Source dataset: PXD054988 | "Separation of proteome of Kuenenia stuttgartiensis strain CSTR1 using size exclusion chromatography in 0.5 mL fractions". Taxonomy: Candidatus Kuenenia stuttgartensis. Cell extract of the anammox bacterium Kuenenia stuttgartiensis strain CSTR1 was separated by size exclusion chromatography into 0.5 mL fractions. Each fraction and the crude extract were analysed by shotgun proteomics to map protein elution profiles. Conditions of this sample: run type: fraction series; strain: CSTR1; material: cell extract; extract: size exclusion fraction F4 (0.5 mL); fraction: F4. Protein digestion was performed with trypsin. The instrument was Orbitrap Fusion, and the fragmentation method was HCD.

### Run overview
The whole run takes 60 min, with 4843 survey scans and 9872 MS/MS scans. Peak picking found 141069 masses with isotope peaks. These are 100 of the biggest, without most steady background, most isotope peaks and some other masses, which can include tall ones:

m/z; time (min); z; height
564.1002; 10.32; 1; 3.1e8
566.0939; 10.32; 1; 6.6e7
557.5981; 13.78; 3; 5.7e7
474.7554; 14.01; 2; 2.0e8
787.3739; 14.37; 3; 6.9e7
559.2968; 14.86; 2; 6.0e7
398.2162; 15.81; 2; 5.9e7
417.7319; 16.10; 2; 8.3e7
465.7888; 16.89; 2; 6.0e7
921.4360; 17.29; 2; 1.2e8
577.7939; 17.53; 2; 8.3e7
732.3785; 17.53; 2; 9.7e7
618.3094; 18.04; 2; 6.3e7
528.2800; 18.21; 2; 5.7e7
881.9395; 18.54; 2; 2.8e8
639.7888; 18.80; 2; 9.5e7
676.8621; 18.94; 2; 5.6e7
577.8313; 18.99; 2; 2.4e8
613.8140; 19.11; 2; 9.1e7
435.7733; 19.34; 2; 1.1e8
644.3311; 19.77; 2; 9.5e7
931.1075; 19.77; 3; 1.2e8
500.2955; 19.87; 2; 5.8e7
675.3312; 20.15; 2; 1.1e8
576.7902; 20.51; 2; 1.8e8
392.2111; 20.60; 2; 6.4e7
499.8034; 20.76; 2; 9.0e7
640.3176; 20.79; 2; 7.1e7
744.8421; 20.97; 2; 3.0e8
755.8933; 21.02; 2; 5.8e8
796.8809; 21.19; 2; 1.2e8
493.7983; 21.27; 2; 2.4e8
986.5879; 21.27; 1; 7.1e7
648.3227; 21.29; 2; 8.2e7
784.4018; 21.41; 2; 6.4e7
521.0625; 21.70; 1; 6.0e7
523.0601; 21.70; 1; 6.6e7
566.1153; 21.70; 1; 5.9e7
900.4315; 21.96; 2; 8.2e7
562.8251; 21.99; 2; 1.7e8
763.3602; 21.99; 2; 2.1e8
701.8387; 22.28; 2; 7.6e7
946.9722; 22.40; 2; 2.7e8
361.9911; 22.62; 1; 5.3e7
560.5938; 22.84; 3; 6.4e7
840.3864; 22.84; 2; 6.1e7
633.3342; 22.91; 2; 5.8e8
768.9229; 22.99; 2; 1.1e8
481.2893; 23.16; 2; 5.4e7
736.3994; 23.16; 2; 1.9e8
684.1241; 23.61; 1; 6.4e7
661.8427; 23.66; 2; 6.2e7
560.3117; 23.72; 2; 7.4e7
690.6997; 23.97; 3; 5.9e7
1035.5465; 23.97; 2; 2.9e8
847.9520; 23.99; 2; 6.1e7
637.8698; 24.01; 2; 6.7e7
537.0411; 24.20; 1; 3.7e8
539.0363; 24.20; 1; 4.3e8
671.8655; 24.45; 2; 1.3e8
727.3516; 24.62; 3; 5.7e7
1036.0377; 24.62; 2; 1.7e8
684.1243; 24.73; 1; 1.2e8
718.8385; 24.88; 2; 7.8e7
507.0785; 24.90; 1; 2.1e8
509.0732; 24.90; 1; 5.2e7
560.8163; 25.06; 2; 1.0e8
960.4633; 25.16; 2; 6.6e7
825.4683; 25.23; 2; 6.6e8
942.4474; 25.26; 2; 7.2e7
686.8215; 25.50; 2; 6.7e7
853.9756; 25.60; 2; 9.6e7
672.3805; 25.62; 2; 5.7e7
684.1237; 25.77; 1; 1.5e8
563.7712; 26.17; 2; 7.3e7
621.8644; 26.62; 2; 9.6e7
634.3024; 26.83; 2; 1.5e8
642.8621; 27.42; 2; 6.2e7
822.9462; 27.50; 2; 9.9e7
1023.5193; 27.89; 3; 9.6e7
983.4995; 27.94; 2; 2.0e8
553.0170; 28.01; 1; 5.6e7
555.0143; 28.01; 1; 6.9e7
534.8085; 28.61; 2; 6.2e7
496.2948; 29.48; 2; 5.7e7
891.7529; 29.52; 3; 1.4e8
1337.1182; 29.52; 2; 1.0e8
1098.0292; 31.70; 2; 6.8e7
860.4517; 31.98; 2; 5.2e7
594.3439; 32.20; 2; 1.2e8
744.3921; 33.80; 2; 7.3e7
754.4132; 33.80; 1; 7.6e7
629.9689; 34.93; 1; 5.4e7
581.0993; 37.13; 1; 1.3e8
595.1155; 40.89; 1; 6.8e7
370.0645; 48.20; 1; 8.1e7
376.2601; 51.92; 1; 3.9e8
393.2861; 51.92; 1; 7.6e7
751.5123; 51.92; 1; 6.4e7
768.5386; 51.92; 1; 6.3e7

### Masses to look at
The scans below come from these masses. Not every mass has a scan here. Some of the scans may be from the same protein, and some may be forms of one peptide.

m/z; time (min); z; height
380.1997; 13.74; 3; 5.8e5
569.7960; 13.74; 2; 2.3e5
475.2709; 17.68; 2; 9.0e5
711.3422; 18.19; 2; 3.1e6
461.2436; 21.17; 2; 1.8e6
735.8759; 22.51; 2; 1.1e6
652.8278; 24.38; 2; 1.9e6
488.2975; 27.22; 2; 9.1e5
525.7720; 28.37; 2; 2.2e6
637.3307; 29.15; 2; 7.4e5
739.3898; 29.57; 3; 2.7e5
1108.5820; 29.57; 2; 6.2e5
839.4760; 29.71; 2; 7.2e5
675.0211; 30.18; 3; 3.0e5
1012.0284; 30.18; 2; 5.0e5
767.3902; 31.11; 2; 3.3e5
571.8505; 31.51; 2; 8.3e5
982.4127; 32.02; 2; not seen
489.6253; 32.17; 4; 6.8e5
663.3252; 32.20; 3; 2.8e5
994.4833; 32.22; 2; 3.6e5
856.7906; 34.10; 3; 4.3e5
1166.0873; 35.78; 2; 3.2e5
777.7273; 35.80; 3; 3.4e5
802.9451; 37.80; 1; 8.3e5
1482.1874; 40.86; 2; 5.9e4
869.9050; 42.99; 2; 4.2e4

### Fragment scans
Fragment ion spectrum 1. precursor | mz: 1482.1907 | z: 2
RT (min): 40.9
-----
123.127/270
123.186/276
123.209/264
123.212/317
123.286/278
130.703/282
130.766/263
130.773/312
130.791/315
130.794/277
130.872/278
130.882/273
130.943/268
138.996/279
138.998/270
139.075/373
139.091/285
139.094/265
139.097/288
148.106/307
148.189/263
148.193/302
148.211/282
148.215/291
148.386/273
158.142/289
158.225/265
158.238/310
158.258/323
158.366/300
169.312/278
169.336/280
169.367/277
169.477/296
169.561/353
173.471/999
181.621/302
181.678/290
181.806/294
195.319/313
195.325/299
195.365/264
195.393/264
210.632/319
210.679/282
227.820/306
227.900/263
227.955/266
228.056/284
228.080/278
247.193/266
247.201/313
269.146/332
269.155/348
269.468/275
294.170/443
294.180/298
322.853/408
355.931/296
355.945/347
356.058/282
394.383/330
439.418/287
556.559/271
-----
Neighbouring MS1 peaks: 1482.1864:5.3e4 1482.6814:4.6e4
Interpreted peaks: nothing assigned
Putative peptide: no reliable match

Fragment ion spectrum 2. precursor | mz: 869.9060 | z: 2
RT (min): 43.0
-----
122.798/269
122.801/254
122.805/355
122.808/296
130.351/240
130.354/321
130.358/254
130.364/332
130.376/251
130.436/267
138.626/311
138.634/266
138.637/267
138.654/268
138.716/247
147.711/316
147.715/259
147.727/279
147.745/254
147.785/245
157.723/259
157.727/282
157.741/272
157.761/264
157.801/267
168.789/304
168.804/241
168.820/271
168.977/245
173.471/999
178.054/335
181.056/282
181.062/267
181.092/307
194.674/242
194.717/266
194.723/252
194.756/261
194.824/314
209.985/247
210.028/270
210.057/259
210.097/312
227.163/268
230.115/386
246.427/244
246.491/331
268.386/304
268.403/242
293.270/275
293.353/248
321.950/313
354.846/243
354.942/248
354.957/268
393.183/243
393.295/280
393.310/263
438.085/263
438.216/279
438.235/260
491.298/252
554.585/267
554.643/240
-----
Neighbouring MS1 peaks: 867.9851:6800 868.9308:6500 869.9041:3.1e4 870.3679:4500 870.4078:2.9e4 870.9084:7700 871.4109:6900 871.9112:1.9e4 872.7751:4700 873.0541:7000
Interpreted peaks: nothing assigned
Putative peptide: no confident match

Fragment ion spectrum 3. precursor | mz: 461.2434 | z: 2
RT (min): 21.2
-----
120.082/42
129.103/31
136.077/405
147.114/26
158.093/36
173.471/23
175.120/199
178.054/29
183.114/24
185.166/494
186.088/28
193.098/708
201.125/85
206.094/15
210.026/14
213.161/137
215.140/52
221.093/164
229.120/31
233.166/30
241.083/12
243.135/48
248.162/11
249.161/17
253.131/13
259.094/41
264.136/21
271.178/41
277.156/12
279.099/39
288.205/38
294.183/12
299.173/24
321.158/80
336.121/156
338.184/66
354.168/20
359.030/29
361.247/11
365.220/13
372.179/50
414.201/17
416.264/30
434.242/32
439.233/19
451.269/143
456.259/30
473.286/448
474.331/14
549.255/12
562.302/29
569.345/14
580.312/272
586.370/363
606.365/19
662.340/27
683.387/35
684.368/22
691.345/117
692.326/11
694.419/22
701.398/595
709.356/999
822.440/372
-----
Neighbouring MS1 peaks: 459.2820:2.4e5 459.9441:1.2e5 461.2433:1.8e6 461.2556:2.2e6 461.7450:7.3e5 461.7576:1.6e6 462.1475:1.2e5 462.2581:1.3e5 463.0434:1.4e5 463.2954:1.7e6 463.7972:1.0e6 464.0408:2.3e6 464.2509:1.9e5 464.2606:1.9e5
Interpreted peaks: 175.12 = y1, 288.21 = y2, 416.26 = y3, 473.29 = y4, 586.37 = y5, 701.40 = y6, 221.09 = b2, 336.12 = b3, 158.09 = y1-NH3, 271.18 = y2-NH3, 456.26 = y4-NH3, 569.35 = y5-NH3, 683.39 = y6-H2O, 684.37 = y6-NH3, 193.10 = a2, 186.09 = int. GQ, 201.13 = int. DL-CO, 229.12 = int. DL, 279.10 = int. YD, 299.17 = int. LGQ, 414.20 = int. DLGQ, 136.08 = imm. Y
Putative peptide: GYDLGQLR
P(correct): 99%
Source protein: Cobalt-zinc-cadmium resistance protein CzcA (czcA, Q1Q4X2, Kuenenia stuttgartiensis)
Apparently also in the isolation window: VLEELYR (2+), giving 213.16 = b2, 338.18 = y2, 451.27 = y3, 580.31 = y4, 709.36 = y5, 822.44 = y6

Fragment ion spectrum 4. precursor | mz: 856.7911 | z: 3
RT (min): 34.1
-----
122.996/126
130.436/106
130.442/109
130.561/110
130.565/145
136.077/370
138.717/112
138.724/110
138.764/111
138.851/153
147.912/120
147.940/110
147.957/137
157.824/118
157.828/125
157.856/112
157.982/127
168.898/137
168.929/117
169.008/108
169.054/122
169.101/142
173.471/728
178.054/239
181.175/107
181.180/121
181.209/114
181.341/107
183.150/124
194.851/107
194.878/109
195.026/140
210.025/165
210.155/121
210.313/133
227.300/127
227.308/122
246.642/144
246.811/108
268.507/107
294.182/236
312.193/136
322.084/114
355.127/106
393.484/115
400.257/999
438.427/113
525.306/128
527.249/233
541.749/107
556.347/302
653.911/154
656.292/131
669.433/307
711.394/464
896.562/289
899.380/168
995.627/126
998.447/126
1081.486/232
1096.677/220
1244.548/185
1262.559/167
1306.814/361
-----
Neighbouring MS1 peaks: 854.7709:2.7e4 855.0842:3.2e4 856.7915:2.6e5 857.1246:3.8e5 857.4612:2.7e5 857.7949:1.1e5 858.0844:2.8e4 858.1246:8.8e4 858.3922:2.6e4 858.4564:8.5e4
Interpreted peaks: 400.26 = y4, 556.35 = y6, 669.43 = y7, 896.56 = y9, 995.63 = y10, 1096.68 = y11, 1306.81 = y13, 653.91 = y13++, 527.25 = b5, 656.29 = b6, 899.38 = b8, 998.45 = b9, 1262.56 = b11, 1081.49 = b10-H2O, 1244.55 = b11-H2O, 294.18 = int. PLT-H2O, 312.19 = int. PLT, 525.31 = int. PLTVN, 136.08 = imm. Y
Putative peptide: SPQDVEDQVTYPLTVNLLGVPGVK
P(correct): 90%
Source protein: Cobalt-zinc-cadmium resistance protein CzcA (czcA, Q1Q4X2, Kuenenia stuttgartiensis)

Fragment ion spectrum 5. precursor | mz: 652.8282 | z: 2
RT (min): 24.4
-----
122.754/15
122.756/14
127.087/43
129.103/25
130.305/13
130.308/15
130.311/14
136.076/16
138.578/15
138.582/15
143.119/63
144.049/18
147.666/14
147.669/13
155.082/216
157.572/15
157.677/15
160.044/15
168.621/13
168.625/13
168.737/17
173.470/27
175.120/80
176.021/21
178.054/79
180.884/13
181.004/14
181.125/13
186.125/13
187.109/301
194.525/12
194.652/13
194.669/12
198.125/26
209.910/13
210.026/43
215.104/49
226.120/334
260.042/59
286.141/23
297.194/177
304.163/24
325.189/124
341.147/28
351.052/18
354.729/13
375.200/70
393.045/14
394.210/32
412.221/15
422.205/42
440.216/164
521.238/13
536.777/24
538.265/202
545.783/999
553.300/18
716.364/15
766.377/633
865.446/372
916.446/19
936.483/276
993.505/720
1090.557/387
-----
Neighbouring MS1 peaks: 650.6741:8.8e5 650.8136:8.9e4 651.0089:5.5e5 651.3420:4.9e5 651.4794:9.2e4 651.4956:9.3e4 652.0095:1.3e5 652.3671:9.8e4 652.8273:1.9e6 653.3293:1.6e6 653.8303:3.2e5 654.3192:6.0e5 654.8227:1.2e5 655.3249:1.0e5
Interpreted peaks: 175.12 = y1, 304.16 = y2, 375.20 = y3, 538.27 = y4, 766.38 = y6, 865.45 = y7, 936.48 = y8, 993.51 = y9, 1090.56 = y10, 545.78 = y10++, 215.10 = b2, 440.22 = b5, 521.24 = y4-NH3, 536.78 = y10-H2O++, 422.21 = b5-H2O, 187.11 = a2, 412.22 = a5, 127.09 = int. PG-CO, 155.08 = int. PG, 226.12 = int. PGA, 286.14 = int. AVD, 325.19 = int. VPGA, 553.30 = int. PGAVDL, 136.08 = imm. Y
Putative peptide: DVPGAVDLYAER
P(correct): 99%
Source protein: Cobalt-zinc-cadmium resistance protein CzcA (czcA, Q1Q4X2, Kuenenia stuttgartiensis)

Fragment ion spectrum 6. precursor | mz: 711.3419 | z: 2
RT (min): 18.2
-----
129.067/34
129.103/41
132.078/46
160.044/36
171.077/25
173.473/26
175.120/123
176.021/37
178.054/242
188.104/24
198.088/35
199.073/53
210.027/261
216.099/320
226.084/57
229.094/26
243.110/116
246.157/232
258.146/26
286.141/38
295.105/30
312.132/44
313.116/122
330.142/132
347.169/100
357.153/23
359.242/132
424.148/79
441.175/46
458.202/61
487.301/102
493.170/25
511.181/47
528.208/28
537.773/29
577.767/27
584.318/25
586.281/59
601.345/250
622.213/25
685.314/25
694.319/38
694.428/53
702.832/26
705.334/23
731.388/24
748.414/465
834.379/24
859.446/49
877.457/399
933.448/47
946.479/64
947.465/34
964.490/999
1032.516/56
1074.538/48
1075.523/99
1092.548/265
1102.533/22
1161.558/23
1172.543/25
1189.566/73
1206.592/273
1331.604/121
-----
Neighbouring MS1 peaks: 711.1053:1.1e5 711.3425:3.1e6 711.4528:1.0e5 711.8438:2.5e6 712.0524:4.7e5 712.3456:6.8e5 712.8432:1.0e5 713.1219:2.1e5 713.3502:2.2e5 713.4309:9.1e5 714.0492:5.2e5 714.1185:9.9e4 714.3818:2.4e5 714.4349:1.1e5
Interpreted peaks: 175.12 = y1, 246.16 = y2, 359.24 = y3, 487.30 = y4, 601.35 = y5, 748.41 = y6, 877.46 = y7, 964.49 = y8, 1092.55 = y9, 1206.59 = y10, 216.10 = b2, 330.14 = b3, 458.20 = b4, 584.32 = y5-NH3, 731.39 = y6-NH3, 859.45 = y7-H2O, 946.48 = y8-H2O, 947.47 = y8-NH3, 1074.54 = y9-H2O, 1075.52 = y9-NH3, 537.77 = y9-H2O++, 1189.57 = y10-NH3, 198.09 = b2-H2O, 199.07 = b2-NH3, 312.13 = b3-H2O, 313.12 = b3-NH3, 441.18 = b4-NH3, 528.21 = b5-NH3, 188.10 = a2, 702.83 = p-NH3++, 229.09 = int. NN, 243.11 = int. NQ, 357.15 = int. NNQ
Putative peptide: TNNQSEFNQIAR
P(correct): 99%
Source protein: Glycogen branching enzyme, GH-57-type, archaeal (KsCSTR_42140, Q1PXF9, Kuenenia stuttgartiensis)

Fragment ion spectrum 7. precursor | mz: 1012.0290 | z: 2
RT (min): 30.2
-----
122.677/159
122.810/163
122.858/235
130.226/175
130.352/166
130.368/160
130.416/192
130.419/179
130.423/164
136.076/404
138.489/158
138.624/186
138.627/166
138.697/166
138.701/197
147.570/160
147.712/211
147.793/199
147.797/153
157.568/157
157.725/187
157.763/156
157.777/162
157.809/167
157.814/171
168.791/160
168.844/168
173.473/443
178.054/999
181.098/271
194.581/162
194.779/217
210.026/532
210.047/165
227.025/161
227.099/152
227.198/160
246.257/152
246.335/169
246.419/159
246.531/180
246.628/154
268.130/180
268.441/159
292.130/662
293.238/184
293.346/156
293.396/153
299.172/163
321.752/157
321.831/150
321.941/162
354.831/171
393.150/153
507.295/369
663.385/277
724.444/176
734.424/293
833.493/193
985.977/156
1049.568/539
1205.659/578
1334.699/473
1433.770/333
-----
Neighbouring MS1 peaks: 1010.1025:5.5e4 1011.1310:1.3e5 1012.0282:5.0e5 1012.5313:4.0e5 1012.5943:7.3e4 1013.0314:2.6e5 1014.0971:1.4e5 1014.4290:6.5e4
Interpreted peaks: 507.30 = y5, 663.39 = y7, 734.42 = y8, 833.49 = y9, 1049.57 = y11, 1205.66 = y13, 1334.70 = y14, 1433.77 = y15, 292.13 = b2, 299.17 = int. LNA, 136.08 = imm. Y
Putative peptide: YQLNAVEGVSEVAGVGGFVK
P(correct): 90%
Source protein: Cobalt-zinc-cadmium resistance protein CzcA (czcA, Q1Q4X2, Kuenenia stuttgartiensis)

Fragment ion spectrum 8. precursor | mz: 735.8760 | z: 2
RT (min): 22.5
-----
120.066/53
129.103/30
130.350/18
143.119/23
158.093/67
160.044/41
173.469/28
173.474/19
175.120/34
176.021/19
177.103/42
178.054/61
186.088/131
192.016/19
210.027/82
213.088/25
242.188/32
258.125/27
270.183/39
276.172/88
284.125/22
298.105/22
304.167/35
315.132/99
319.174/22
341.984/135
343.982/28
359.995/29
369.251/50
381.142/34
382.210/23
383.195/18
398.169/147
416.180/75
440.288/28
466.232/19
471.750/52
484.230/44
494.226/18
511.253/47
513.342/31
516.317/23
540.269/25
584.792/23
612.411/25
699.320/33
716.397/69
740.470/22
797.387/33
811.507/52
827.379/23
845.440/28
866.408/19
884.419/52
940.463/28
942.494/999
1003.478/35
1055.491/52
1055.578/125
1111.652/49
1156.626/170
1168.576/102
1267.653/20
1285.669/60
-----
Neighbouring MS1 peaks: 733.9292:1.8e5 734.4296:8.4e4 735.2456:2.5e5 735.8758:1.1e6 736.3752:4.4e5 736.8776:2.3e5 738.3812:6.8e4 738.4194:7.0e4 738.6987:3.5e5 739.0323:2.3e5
Interpreted peaks: 175.12 = y1, 516.32 = y4, 716.40 = y6, 845.44 = y7, 942.49 = y8, 471.75 = y8++, 1055.58 = y9, 1156.63 = y10, 1285.67 = y11, 186.09 = b2, 315.13 = b3, 416.18 = b4, 1267.65 = y11-H2O, 298.11 = b3-NH3, 398.17 = b4-H2O, 511.25 = b5-H2O, 158.09 = a2, 540.27 = int. PEAEI
Putative peptide: NAETLPEAEIVER
P(correct): 99%
Source protein: Membrane protein YdgH (ydgH, Q1Q069, Kuenenia stuttgartiensis)

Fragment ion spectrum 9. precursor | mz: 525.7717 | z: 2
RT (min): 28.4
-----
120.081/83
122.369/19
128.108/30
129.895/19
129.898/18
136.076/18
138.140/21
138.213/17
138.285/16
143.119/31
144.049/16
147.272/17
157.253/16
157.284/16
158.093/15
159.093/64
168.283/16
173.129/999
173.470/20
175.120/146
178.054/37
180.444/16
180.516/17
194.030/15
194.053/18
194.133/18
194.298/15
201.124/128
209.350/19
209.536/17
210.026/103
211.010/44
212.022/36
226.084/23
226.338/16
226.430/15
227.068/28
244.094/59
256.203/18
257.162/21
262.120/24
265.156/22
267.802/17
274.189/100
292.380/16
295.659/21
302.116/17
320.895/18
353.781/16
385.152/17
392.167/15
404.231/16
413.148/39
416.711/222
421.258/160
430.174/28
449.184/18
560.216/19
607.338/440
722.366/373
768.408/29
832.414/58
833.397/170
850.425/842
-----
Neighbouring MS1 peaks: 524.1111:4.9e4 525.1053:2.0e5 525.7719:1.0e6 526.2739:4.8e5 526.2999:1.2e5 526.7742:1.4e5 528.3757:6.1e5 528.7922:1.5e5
Interpreted peaks: 175.12 = y1, 274.19 = y2, 421.26 = y3, 607.34 = y4, 722.37 = y5, 850.43 = y6, 201.12 = b2, 158.09 = y1-NH3, 257.16 = y2-NH3, 404.23 = y3-NH3, 295.66 = y4-NH3++, 832.41 = y6-H2O, 833.40 = y6-NH3, 416.71 = y6-H2O++, 173.13 = a2, 244.09 = int. QD, 302.12 = int. DW, 430.17 = int. QDW, 449.18 = int. DWF, 120.08 = imm. F, 159.09 = imm. W
Putative peptide: SIQDWFVR
P(correct): 99%
Source protein: Cobalt-zinc-cadmium resistance protein CzcA (czcA, Q1Q4X2, Kuenenia stuttgartiensis)

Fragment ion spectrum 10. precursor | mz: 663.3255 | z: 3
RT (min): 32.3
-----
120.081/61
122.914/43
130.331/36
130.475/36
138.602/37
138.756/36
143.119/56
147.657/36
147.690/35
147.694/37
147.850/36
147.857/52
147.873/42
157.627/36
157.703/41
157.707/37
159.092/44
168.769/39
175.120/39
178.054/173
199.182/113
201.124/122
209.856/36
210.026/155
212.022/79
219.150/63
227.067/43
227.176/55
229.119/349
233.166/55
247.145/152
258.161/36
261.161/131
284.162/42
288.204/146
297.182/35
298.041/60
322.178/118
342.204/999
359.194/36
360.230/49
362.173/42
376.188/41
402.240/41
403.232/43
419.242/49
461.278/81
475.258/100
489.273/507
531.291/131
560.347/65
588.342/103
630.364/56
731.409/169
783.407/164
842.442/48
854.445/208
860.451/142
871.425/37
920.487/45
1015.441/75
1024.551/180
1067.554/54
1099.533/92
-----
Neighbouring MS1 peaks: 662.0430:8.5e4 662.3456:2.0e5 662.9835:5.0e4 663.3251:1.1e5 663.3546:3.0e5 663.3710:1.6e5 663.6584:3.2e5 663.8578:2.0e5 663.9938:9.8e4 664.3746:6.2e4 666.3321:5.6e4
Interpreted peaks: 175.12 = y1, 288.20 = y2, 403.23 = y3, 531.29 = y4, 630.36 = y5, 731.41 = y6, 860.45 = y7, 1015.44 = b8, 842.44 = y7-H2O, 258.16 = a2, 159.09 = imm. W
Putative peptide: WVENLEEDIETVQDIR
P(correct): 90%
Source protein: Uncharacterized protein (KSMBR1_1456, Q1PZD7, Kuenenia stuttgartiensis)

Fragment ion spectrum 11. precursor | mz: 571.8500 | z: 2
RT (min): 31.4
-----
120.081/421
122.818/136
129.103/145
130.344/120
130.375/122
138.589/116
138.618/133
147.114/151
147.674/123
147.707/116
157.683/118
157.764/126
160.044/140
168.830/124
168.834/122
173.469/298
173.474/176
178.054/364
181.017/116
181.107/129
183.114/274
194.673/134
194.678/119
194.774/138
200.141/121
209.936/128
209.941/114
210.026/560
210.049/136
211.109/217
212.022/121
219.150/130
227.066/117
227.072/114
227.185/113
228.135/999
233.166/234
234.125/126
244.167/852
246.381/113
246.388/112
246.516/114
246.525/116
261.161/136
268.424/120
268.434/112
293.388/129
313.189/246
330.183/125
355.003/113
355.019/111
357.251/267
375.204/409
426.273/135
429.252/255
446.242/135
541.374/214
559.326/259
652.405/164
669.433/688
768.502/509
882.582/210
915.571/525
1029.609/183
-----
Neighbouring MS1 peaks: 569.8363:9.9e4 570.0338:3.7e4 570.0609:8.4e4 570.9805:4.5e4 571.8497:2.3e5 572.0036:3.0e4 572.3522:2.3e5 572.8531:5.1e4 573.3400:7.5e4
Interpreted peaks: 147.11 = y1, 244.17 = y2, 357.25 = y3, 541.37 = y5, 669.43 = y6, 768.50 = y7, 915.57 = y8, 1029.61 = y9, 228.14 = b2, 375.20 = b3, 129.10 = y1-H2O, 652.41 = y6-NH3, 211.11 = b2-NH3, 200.14 = a2, 313.19 = int. QAL, 426.27 = int. QALL, 446.24 = int. FVQA, 120.08 = imm. F
Putative peptide: LNFVQALLPK
P(correct): 99%
Source protein: Cobalt-zinc-cadmium resistance protein CzcA (czcA, Q1Q4X2, Kuenenia stuttgartiensis)

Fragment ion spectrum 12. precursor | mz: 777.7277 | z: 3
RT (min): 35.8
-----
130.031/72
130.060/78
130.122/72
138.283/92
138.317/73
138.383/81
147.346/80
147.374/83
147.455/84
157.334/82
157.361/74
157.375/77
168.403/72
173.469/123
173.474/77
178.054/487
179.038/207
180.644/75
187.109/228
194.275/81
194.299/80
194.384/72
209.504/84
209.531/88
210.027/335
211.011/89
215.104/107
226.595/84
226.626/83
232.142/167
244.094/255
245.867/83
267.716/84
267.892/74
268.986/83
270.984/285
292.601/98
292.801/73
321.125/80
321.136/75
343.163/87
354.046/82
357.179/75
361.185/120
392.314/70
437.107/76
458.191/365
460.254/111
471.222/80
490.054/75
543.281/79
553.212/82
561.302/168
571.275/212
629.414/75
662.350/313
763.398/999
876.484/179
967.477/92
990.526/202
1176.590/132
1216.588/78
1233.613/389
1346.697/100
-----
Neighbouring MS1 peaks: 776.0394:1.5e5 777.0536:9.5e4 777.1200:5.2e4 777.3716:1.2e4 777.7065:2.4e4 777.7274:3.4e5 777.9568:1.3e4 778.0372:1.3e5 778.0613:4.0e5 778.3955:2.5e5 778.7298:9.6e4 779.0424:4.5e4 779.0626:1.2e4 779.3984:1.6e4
Interpreted peaks: 232.14 = y2, 361.19 = y3, 460.25 = y4, 561.30 = y5, 662.35 = y6, 763.40 = y7, 876.48 = y8, 990.53 = y9, 1176.59 = y11, 1233.61 = y12, 1346.70 = y13, 215.10 = b2, 343.16 = b3, 458.19 = b4, 571.28 = b5, 1216.59 = y12-NH3, 967.48 = b9-H2O, 187.11 = a2, 543.28 = a5, 244.09 = int. QD, 357.18 = int. QDI
Putative peptide: DVQDIIETAIGGENITTTVEGR
P(correct): 99%
Source protein: Cobalt-zinc-cadmium resistance protein CzcA (czcA, Q1Q4X2, Kuenenia stuttgartiensis)

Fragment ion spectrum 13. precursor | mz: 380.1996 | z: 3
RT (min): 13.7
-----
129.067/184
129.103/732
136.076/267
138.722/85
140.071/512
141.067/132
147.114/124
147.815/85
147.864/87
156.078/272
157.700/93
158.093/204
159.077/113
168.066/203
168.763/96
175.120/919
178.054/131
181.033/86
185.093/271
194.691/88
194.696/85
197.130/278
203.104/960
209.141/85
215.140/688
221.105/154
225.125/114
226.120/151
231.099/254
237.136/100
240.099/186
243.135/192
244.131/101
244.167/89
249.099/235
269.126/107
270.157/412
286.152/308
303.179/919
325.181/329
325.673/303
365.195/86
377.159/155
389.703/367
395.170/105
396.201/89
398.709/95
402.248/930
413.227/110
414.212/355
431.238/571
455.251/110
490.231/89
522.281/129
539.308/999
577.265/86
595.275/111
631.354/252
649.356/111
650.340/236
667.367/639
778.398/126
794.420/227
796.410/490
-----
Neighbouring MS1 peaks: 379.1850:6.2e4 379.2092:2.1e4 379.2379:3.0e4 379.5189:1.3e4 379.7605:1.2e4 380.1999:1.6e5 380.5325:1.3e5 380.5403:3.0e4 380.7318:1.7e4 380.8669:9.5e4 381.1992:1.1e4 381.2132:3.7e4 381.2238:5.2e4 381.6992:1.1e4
Interpreted peaks: 175.12 = y1, 303.18 = y2, 431.24 = y3, 631.35 = y5, 794.42 = y6, 595.28 = b5, 158.09 = y1-NH3, 286.15 = y2-NH3, 413.23 = y3-H2O, 414.21 = y3-NH3, 490.23 = b4-H2O, 577.27 = b5-H2O, 136.08 = imm. Y
Putative peptide: TDKYSIQQR
P(correct): 99%
Source protein: Glycogen branching enzyme, GH-57-type, archaeal (KsCSTR_42140, Q1PXF9, Kuenenia stuttgartiensis)
Apparently also in the isolation window: TELEQHVQR (3+), giving 231.10 = b2, 402.25 = y3, 539.31 = y4, 667.37 = y5, 796.41 = y6

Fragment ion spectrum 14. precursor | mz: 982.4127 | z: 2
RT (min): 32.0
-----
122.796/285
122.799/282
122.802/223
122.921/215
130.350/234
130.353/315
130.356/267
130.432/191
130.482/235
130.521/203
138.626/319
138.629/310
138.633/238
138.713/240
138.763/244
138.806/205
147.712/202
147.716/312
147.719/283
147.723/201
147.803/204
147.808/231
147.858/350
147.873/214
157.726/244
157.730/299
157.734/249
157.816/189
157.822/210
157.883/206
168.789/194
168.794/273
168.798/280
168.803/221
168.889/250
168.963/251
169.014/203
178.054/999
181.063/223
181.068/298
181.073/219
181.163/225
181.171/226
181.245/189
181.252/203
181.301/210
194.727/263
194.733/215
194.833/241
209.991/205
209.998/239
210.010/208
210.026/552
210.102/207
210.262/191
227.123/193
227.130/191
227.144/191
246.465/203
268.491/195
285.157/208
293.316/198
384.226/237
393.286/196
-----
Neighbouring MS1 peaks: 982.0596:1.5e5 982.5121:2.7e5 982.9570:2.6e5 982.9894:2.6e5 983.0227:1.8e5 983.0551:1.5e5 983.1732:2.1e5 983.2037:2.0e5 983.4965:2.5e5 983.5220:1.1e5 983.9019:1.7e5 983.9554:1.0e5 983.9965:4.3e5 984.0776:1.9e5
Interpreted peaks: nothing assigned
Putative peptide: unassigned

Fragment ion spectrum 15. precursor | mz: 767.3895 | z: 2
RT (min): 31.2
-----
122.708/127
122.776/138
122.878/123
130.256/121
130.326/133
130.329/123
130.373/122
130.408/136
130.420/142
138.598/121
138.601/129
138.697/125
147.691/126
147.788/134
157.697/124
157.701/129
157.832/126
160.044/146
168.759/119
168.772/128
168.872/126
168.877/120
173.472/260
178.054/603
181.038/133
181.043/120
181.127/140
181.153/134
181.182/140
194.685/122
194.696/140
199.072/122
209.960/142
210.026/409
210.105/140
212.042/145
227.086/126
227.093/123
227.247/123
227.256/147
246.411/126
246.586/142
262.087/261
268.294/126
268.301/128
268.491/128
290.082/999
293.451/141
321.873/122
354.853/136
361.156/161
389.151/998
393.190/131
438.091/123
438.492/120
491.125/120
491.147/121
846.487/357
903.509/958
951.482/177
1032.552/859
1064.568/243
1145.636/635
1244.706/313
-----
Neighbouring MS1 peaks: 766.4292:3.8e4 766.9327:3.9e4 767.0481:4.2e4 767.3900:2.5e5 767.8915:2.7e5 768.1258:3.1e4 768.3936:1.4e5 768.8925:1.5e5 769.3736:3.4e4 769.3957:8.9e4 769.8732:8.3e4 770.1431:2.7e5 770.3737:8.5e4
Interpreted peaks: 846.49 = y7, 903.51 = y8, 1032.55 = y9, 1145.64 = y10, 1244.71 = y11, 290.08 = b2, 389.15 = b3, 262.09 = a2, 361.16 = a3
Putative peptide: C[Carbamidomethyl]EVIEGPFSNLLR
P(correct): 90%
Source protein: MotA/TolQ/ExbB proton channel family protein (exbB, Q1PWB7, Kuenenia stuttgartiensis)

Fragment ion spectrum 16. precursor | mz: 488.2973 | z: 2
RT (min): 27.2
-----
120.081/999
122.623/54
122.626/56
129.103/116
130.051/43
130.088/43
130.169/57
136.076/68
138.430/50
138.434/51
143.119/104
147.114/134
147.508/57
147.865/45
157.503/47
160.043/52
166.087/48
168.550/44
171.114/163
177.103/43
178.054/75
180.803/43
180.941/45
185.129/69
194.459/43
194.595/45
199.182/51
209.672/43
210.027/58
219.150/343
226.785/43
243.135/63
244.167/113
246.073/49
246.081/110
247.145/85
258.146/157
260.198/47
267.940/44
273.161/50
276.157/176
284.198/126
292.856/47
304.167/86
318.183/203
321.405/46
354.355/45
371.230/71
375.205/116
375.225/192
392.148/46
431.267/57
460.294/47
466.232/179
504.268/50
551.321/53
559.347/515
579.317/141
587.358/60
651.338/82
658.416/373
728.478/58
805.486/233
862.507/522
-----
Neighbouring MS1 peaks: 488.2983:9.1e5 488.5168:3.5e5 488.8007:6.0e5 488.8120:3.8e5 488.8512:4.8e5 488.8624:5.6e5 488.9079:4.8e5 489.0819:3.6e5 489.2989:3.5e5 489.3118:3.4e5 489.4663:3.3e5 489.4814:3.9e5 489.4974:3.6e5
Interpreted peaks: 147.11 = y1, 276.16 = y2, 375.23 = y3, 559.35 = y5, 658.42 = y6, 805.49 = y7, 862.51 = y8, 171.11 = b2, 318.18 = b3, 129.10 = y1-H2O, 130.09 = y1-NH3, 258.15 = y2-H2O, 143.12 = a2, 185.13 = int. AL, 219.15 = int. FV-CO, 247.15 = int. FV, 284.20 = int. VAL, 304.17 = int. GFV, 375.21 = int. GFVA, 431.27 = int. FVAL, 120.08 = imm. F
Putative peptide: LGFVALVEK
P(correct): 99%
Source protein: Uncharacterized protein (KSMBR1_1456, Q1PZD7, Kuenenia stuttgartiensis)

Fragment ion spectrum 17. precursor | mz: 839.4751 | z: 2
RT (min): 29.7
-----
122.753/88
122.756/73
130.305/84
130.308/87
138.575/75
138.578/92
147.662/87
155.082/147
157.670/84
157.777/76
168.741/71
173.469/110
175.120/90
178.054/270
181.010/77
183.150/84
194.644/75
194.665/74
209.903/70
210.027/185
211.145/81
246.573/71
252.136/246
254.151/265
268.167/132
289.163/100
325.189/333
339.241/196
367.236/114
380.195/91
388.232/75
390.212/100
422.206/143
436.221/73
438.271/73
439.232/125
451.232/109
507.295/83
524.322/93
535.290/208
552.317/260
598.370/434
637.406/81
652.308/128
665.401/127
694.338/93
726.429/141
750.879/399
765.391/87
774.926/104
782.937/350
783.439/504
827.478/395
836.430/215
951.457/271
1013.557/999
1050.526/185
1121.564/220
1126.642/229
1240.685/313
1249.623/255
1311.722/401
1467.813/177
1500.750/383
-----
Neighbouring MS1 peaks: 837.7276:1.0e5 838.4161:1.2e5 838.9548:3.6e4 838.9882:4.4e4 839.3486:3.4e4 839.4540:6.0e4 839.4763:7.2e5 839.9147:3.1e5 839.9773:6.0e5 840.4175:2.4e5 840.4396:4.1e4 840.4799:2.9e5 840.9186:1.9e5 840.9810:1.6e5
Interpreted peaks: 175.12 = y1, 289.16 = y2, 388.23 = y3, 598.37 = y5, 726.43 = y6, 827.48 = y7, 1013.56 = y8, 1126.64 = y9, 1240.69 = y10, 1311.72 = y11, 1467.81 = y13, 782.94 = y14++, 211.15 = b2, 268.17 = b3, 367.24 = b4, 438.27 = b5, 552.32 = b6, 665.40 = b7, 535.29 = b6-NH3, 183.15 = a2, 339.24 = a4, 524.32 = a6, 637.41 = a7, 155.08 = int. PG, 254.15 = int. PGV, 325.19 = int. PGVA, 439.23 = int. PGVAN, 783.44 = y14++ iso1
Putative peptide: IPGVANIWTQPIVNR
P(correct): 99%
Source protein: Cobalt-zinc-cadmium resistance protein CzcA (czcA, Q1Q4X2, Kuenenia stuttgartiensis)

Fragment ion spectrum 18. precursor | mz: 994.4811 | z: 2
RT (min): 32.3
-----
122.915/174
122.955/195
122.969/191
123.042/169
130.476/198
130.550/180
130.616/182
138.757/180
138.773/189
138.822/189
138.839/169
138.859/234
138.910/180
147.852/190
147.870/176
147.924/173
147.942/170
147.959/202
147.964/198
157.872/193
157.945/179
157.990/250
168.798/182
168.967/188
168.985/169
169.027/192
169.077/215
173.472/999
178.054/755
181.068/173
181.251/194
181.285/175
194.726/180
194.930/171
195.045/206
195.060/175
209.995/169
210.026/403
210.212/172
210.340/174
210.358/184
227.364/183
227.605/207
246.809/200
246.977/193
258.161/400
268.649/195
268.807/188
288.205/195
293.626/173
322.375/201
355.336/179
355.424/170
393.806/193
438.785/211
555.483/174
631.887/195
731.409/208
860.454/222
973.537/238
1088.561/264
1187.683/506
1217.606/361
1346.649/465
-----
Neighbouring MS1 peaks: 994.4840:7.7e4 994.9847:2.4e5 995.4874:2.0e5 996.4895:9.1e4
Same neutral mass as scan 10, at another charge and at about the same time. The peaks in common include that scan's y2, y6 and y7.
Interpreted peaks: 288.21 = y2, 731.41 = y6, 860.45 = y7, 973.54 = y8, 1088.56 = y9, 1217.61 = y10, 1346.65 = y11, 258.16 = a2
Putative peptide: WVENLEEDIETVQDIR
P(correct): 90%
Source protein: Uncharacterized protein (KSMBR1_1456, Q1PZD7, Kuenenia stuttgartiensis)

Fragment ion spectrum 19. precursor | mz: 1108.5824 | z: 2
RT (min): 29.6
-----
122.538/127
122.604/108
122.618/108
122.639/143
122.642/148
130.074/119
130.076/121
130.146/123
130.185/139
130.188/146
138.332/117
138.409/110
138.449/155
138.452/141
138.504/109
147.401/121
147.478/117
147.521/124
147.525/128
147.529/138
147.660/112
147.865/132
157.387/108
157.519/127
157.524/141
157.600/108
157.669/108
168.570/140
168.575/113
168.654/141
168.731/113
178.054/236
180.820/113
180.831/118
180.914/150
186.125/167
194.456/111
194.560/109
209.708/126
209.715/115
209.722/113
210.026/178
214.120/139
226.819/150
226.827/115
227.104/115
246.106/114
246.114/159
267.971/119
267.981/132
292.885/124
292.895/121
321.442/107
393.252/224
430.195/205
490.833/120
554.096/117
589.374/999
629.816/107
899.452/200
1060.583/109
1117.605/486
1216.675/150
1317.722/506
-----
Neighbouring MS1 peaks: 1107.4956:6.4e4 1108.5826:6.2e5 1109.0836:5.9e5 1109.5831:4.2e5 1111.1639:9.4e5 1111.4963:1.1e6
Interpreted peaks: 393.25 = y3, 589.37 = y5, 1060.58 = y10, 1117.61 = y11, 1216.68 = y12, 1317.72 = y13, 214.12 = b2, 430.20 = b4, 899.45 = b8, 186.13 = a2
Putative peptide: NVTDIENITVGSNNGVPVFVK
P(correct): 90%
Source protein: Cobalt-zinc-cadmium resistance protein CzcA (czcA, Q1Q4X2, Kuenenia stuttgartiensis)

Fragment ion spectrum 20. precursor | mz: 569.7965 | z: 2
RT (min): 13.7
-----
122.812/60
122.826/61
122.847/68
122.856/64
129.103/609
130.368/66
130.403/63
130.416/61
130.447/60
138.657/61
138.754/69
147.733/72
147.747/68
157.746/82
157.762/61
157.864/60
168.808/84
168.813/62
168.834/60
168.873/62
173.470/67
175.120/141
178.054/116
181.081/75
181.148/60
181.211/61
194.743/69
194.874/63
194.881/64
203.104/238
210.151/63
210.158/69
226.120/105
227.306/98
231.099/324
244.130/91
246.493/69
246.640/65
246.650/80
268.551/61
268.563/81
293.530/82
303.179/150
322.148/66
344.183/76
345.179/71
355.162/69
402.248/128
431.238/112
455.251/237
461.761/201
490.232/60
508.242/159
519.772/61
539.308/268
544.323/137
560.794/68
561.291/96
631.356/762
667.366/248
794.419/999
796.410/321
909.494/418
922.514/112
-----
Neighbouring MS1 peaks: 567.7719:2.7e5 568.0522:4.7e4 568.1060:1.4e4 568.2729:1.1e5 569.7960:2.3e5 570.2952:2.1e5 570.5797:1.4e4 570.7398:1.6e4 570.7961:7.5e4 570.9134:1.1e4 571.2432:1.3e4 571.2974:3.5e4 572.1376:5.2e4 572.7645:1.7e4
The same neutral mass as scan 13, at another charge and at about the same time. Recurring here: that scan's y1, y2, y3, y5 and y6.
Interpreted peaks: 175.12 = y1, 303.18 = y2, 431.24 = y3, 544.32 = y4, 631.36 = y5, 794.42 = y6, 922.51 = y7, 461.76 = y7++, 345.18 = b3, 508.24 = b4, 490.23 = b4-H2O, 560.79 = p-H2O++, 561.29 = p-NH3++
Putative peptide: TDKYSIQQR
P(correct): 99%
Source protein: Glycogen branching enzyme, GH-57-type, archaeal (KsCSTR_42140, Q1PXF9, Kuenenia stuttgartiensis)
Apparently also in the isolation window: TELEQHVQR (2+), giving 231.10 = b2, 344.18 = b3, 402.25 = y3, 539.31 = y4, 667.37 = y5, 796.41 = y6, 909.49 = y7

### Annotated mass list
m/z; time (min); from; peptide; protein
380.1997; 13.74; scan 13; TDKYSIQQR; Glycogen branching enzyme, GH-57-type, archaeal (Q1PXF9)
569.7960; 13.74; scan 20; TDKYSIQQR; Glycogen branching enzyme, GH-57-type, archaeal (Q1PXF9)
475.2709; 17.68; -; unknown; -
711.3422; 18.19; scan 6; TNNQSEFNQIAR; Glycogen branching enzyme, GH-57-type, archaeal (Q1PXF9)
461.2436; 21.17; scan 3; GYDLGQLR; czcA
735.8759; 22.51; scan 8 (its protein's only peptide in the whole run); NAETLPEAEIVER; ydgH (rests on one peptide)
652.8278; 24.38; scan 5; DVPGAVDLYAER; czcA
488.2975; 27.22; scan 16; LGFVALVEK; Uncharacterized protein (Q1PZD7)
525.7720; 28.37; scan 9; SIQDWFVR; czcA
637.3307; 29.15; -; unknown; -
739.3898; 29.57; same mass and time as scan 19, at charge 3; NVTDIENITVGSNNGVPVFVK; czcA
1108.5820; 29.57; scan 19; NVTDIENITVGSNNGVPVFVK; czcA
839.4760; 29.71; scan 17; IPGVANIWTQPIVNR; czcA
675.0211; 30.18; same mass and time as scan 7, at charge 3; YQLNAVEGVSEVAGVGGFVK; czcA
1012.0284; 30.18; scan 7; YQLNAVEGVSEVAGVGGFVK; czcA
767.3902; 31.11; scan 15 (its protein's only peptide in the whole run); C[Carbamidomethyl]EVIEGPFSNLLR; exbB (rests on one peptide)
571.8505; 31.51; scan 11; LNFVQALLPK; czcA
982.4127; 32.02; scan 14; unknown; -
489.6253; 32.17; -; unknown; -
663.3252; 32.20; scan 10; WVENLEEDIETVQDIR; Uncharacterized protein (Q1PZD7)
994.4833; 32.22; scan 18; WVENLEEDIETVQDIR; Uncharacterized protein (Q1PZD7)
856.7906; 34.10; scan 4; SPQDVEDQVTYPLTVNLLGVPGVK; czcA
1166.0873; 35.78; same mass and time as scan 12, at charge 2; DVQDIIETAIGGENITTTVEGR; czcA
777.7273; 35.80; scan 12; DVQDIIETAIGGENITTTVEGR; czcA
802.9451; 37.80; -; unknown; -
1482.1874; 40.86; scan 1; unknown; -
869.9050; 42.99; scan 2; unknown; -

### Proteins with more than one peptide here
- Scans 3, 4, 5, 7, 9, 11, 12, 17 and 19: 9 peptides of Cobalt-zinc-cadmium resistance protein CzcA (czcA, Q1Q4X2, Kuenenia stuttgartiensis). These scans cover residues 57-80, 114-123, 148-183, 237-257, 670-684, 721-732 and 757-778 of its 1069 residues.
- Scans 6, 13 and 20: 2 peptides of Glycogen branching enzyme, GH-57-type, archaeal (KsCSTR_42140, Q1PXF9, Kuenenia stuttgartiensis). These scans cover residues 97-108 and 443-451 of its 528 residues.
- Scans 10, 16 and 18: 2 peptides of Uncharacterized protein (KSMBR1_1456, Q1PZD7, Kuenenia stuttgartiensis). These scans cover residues 65-73 and 276-291 of its 322 residues.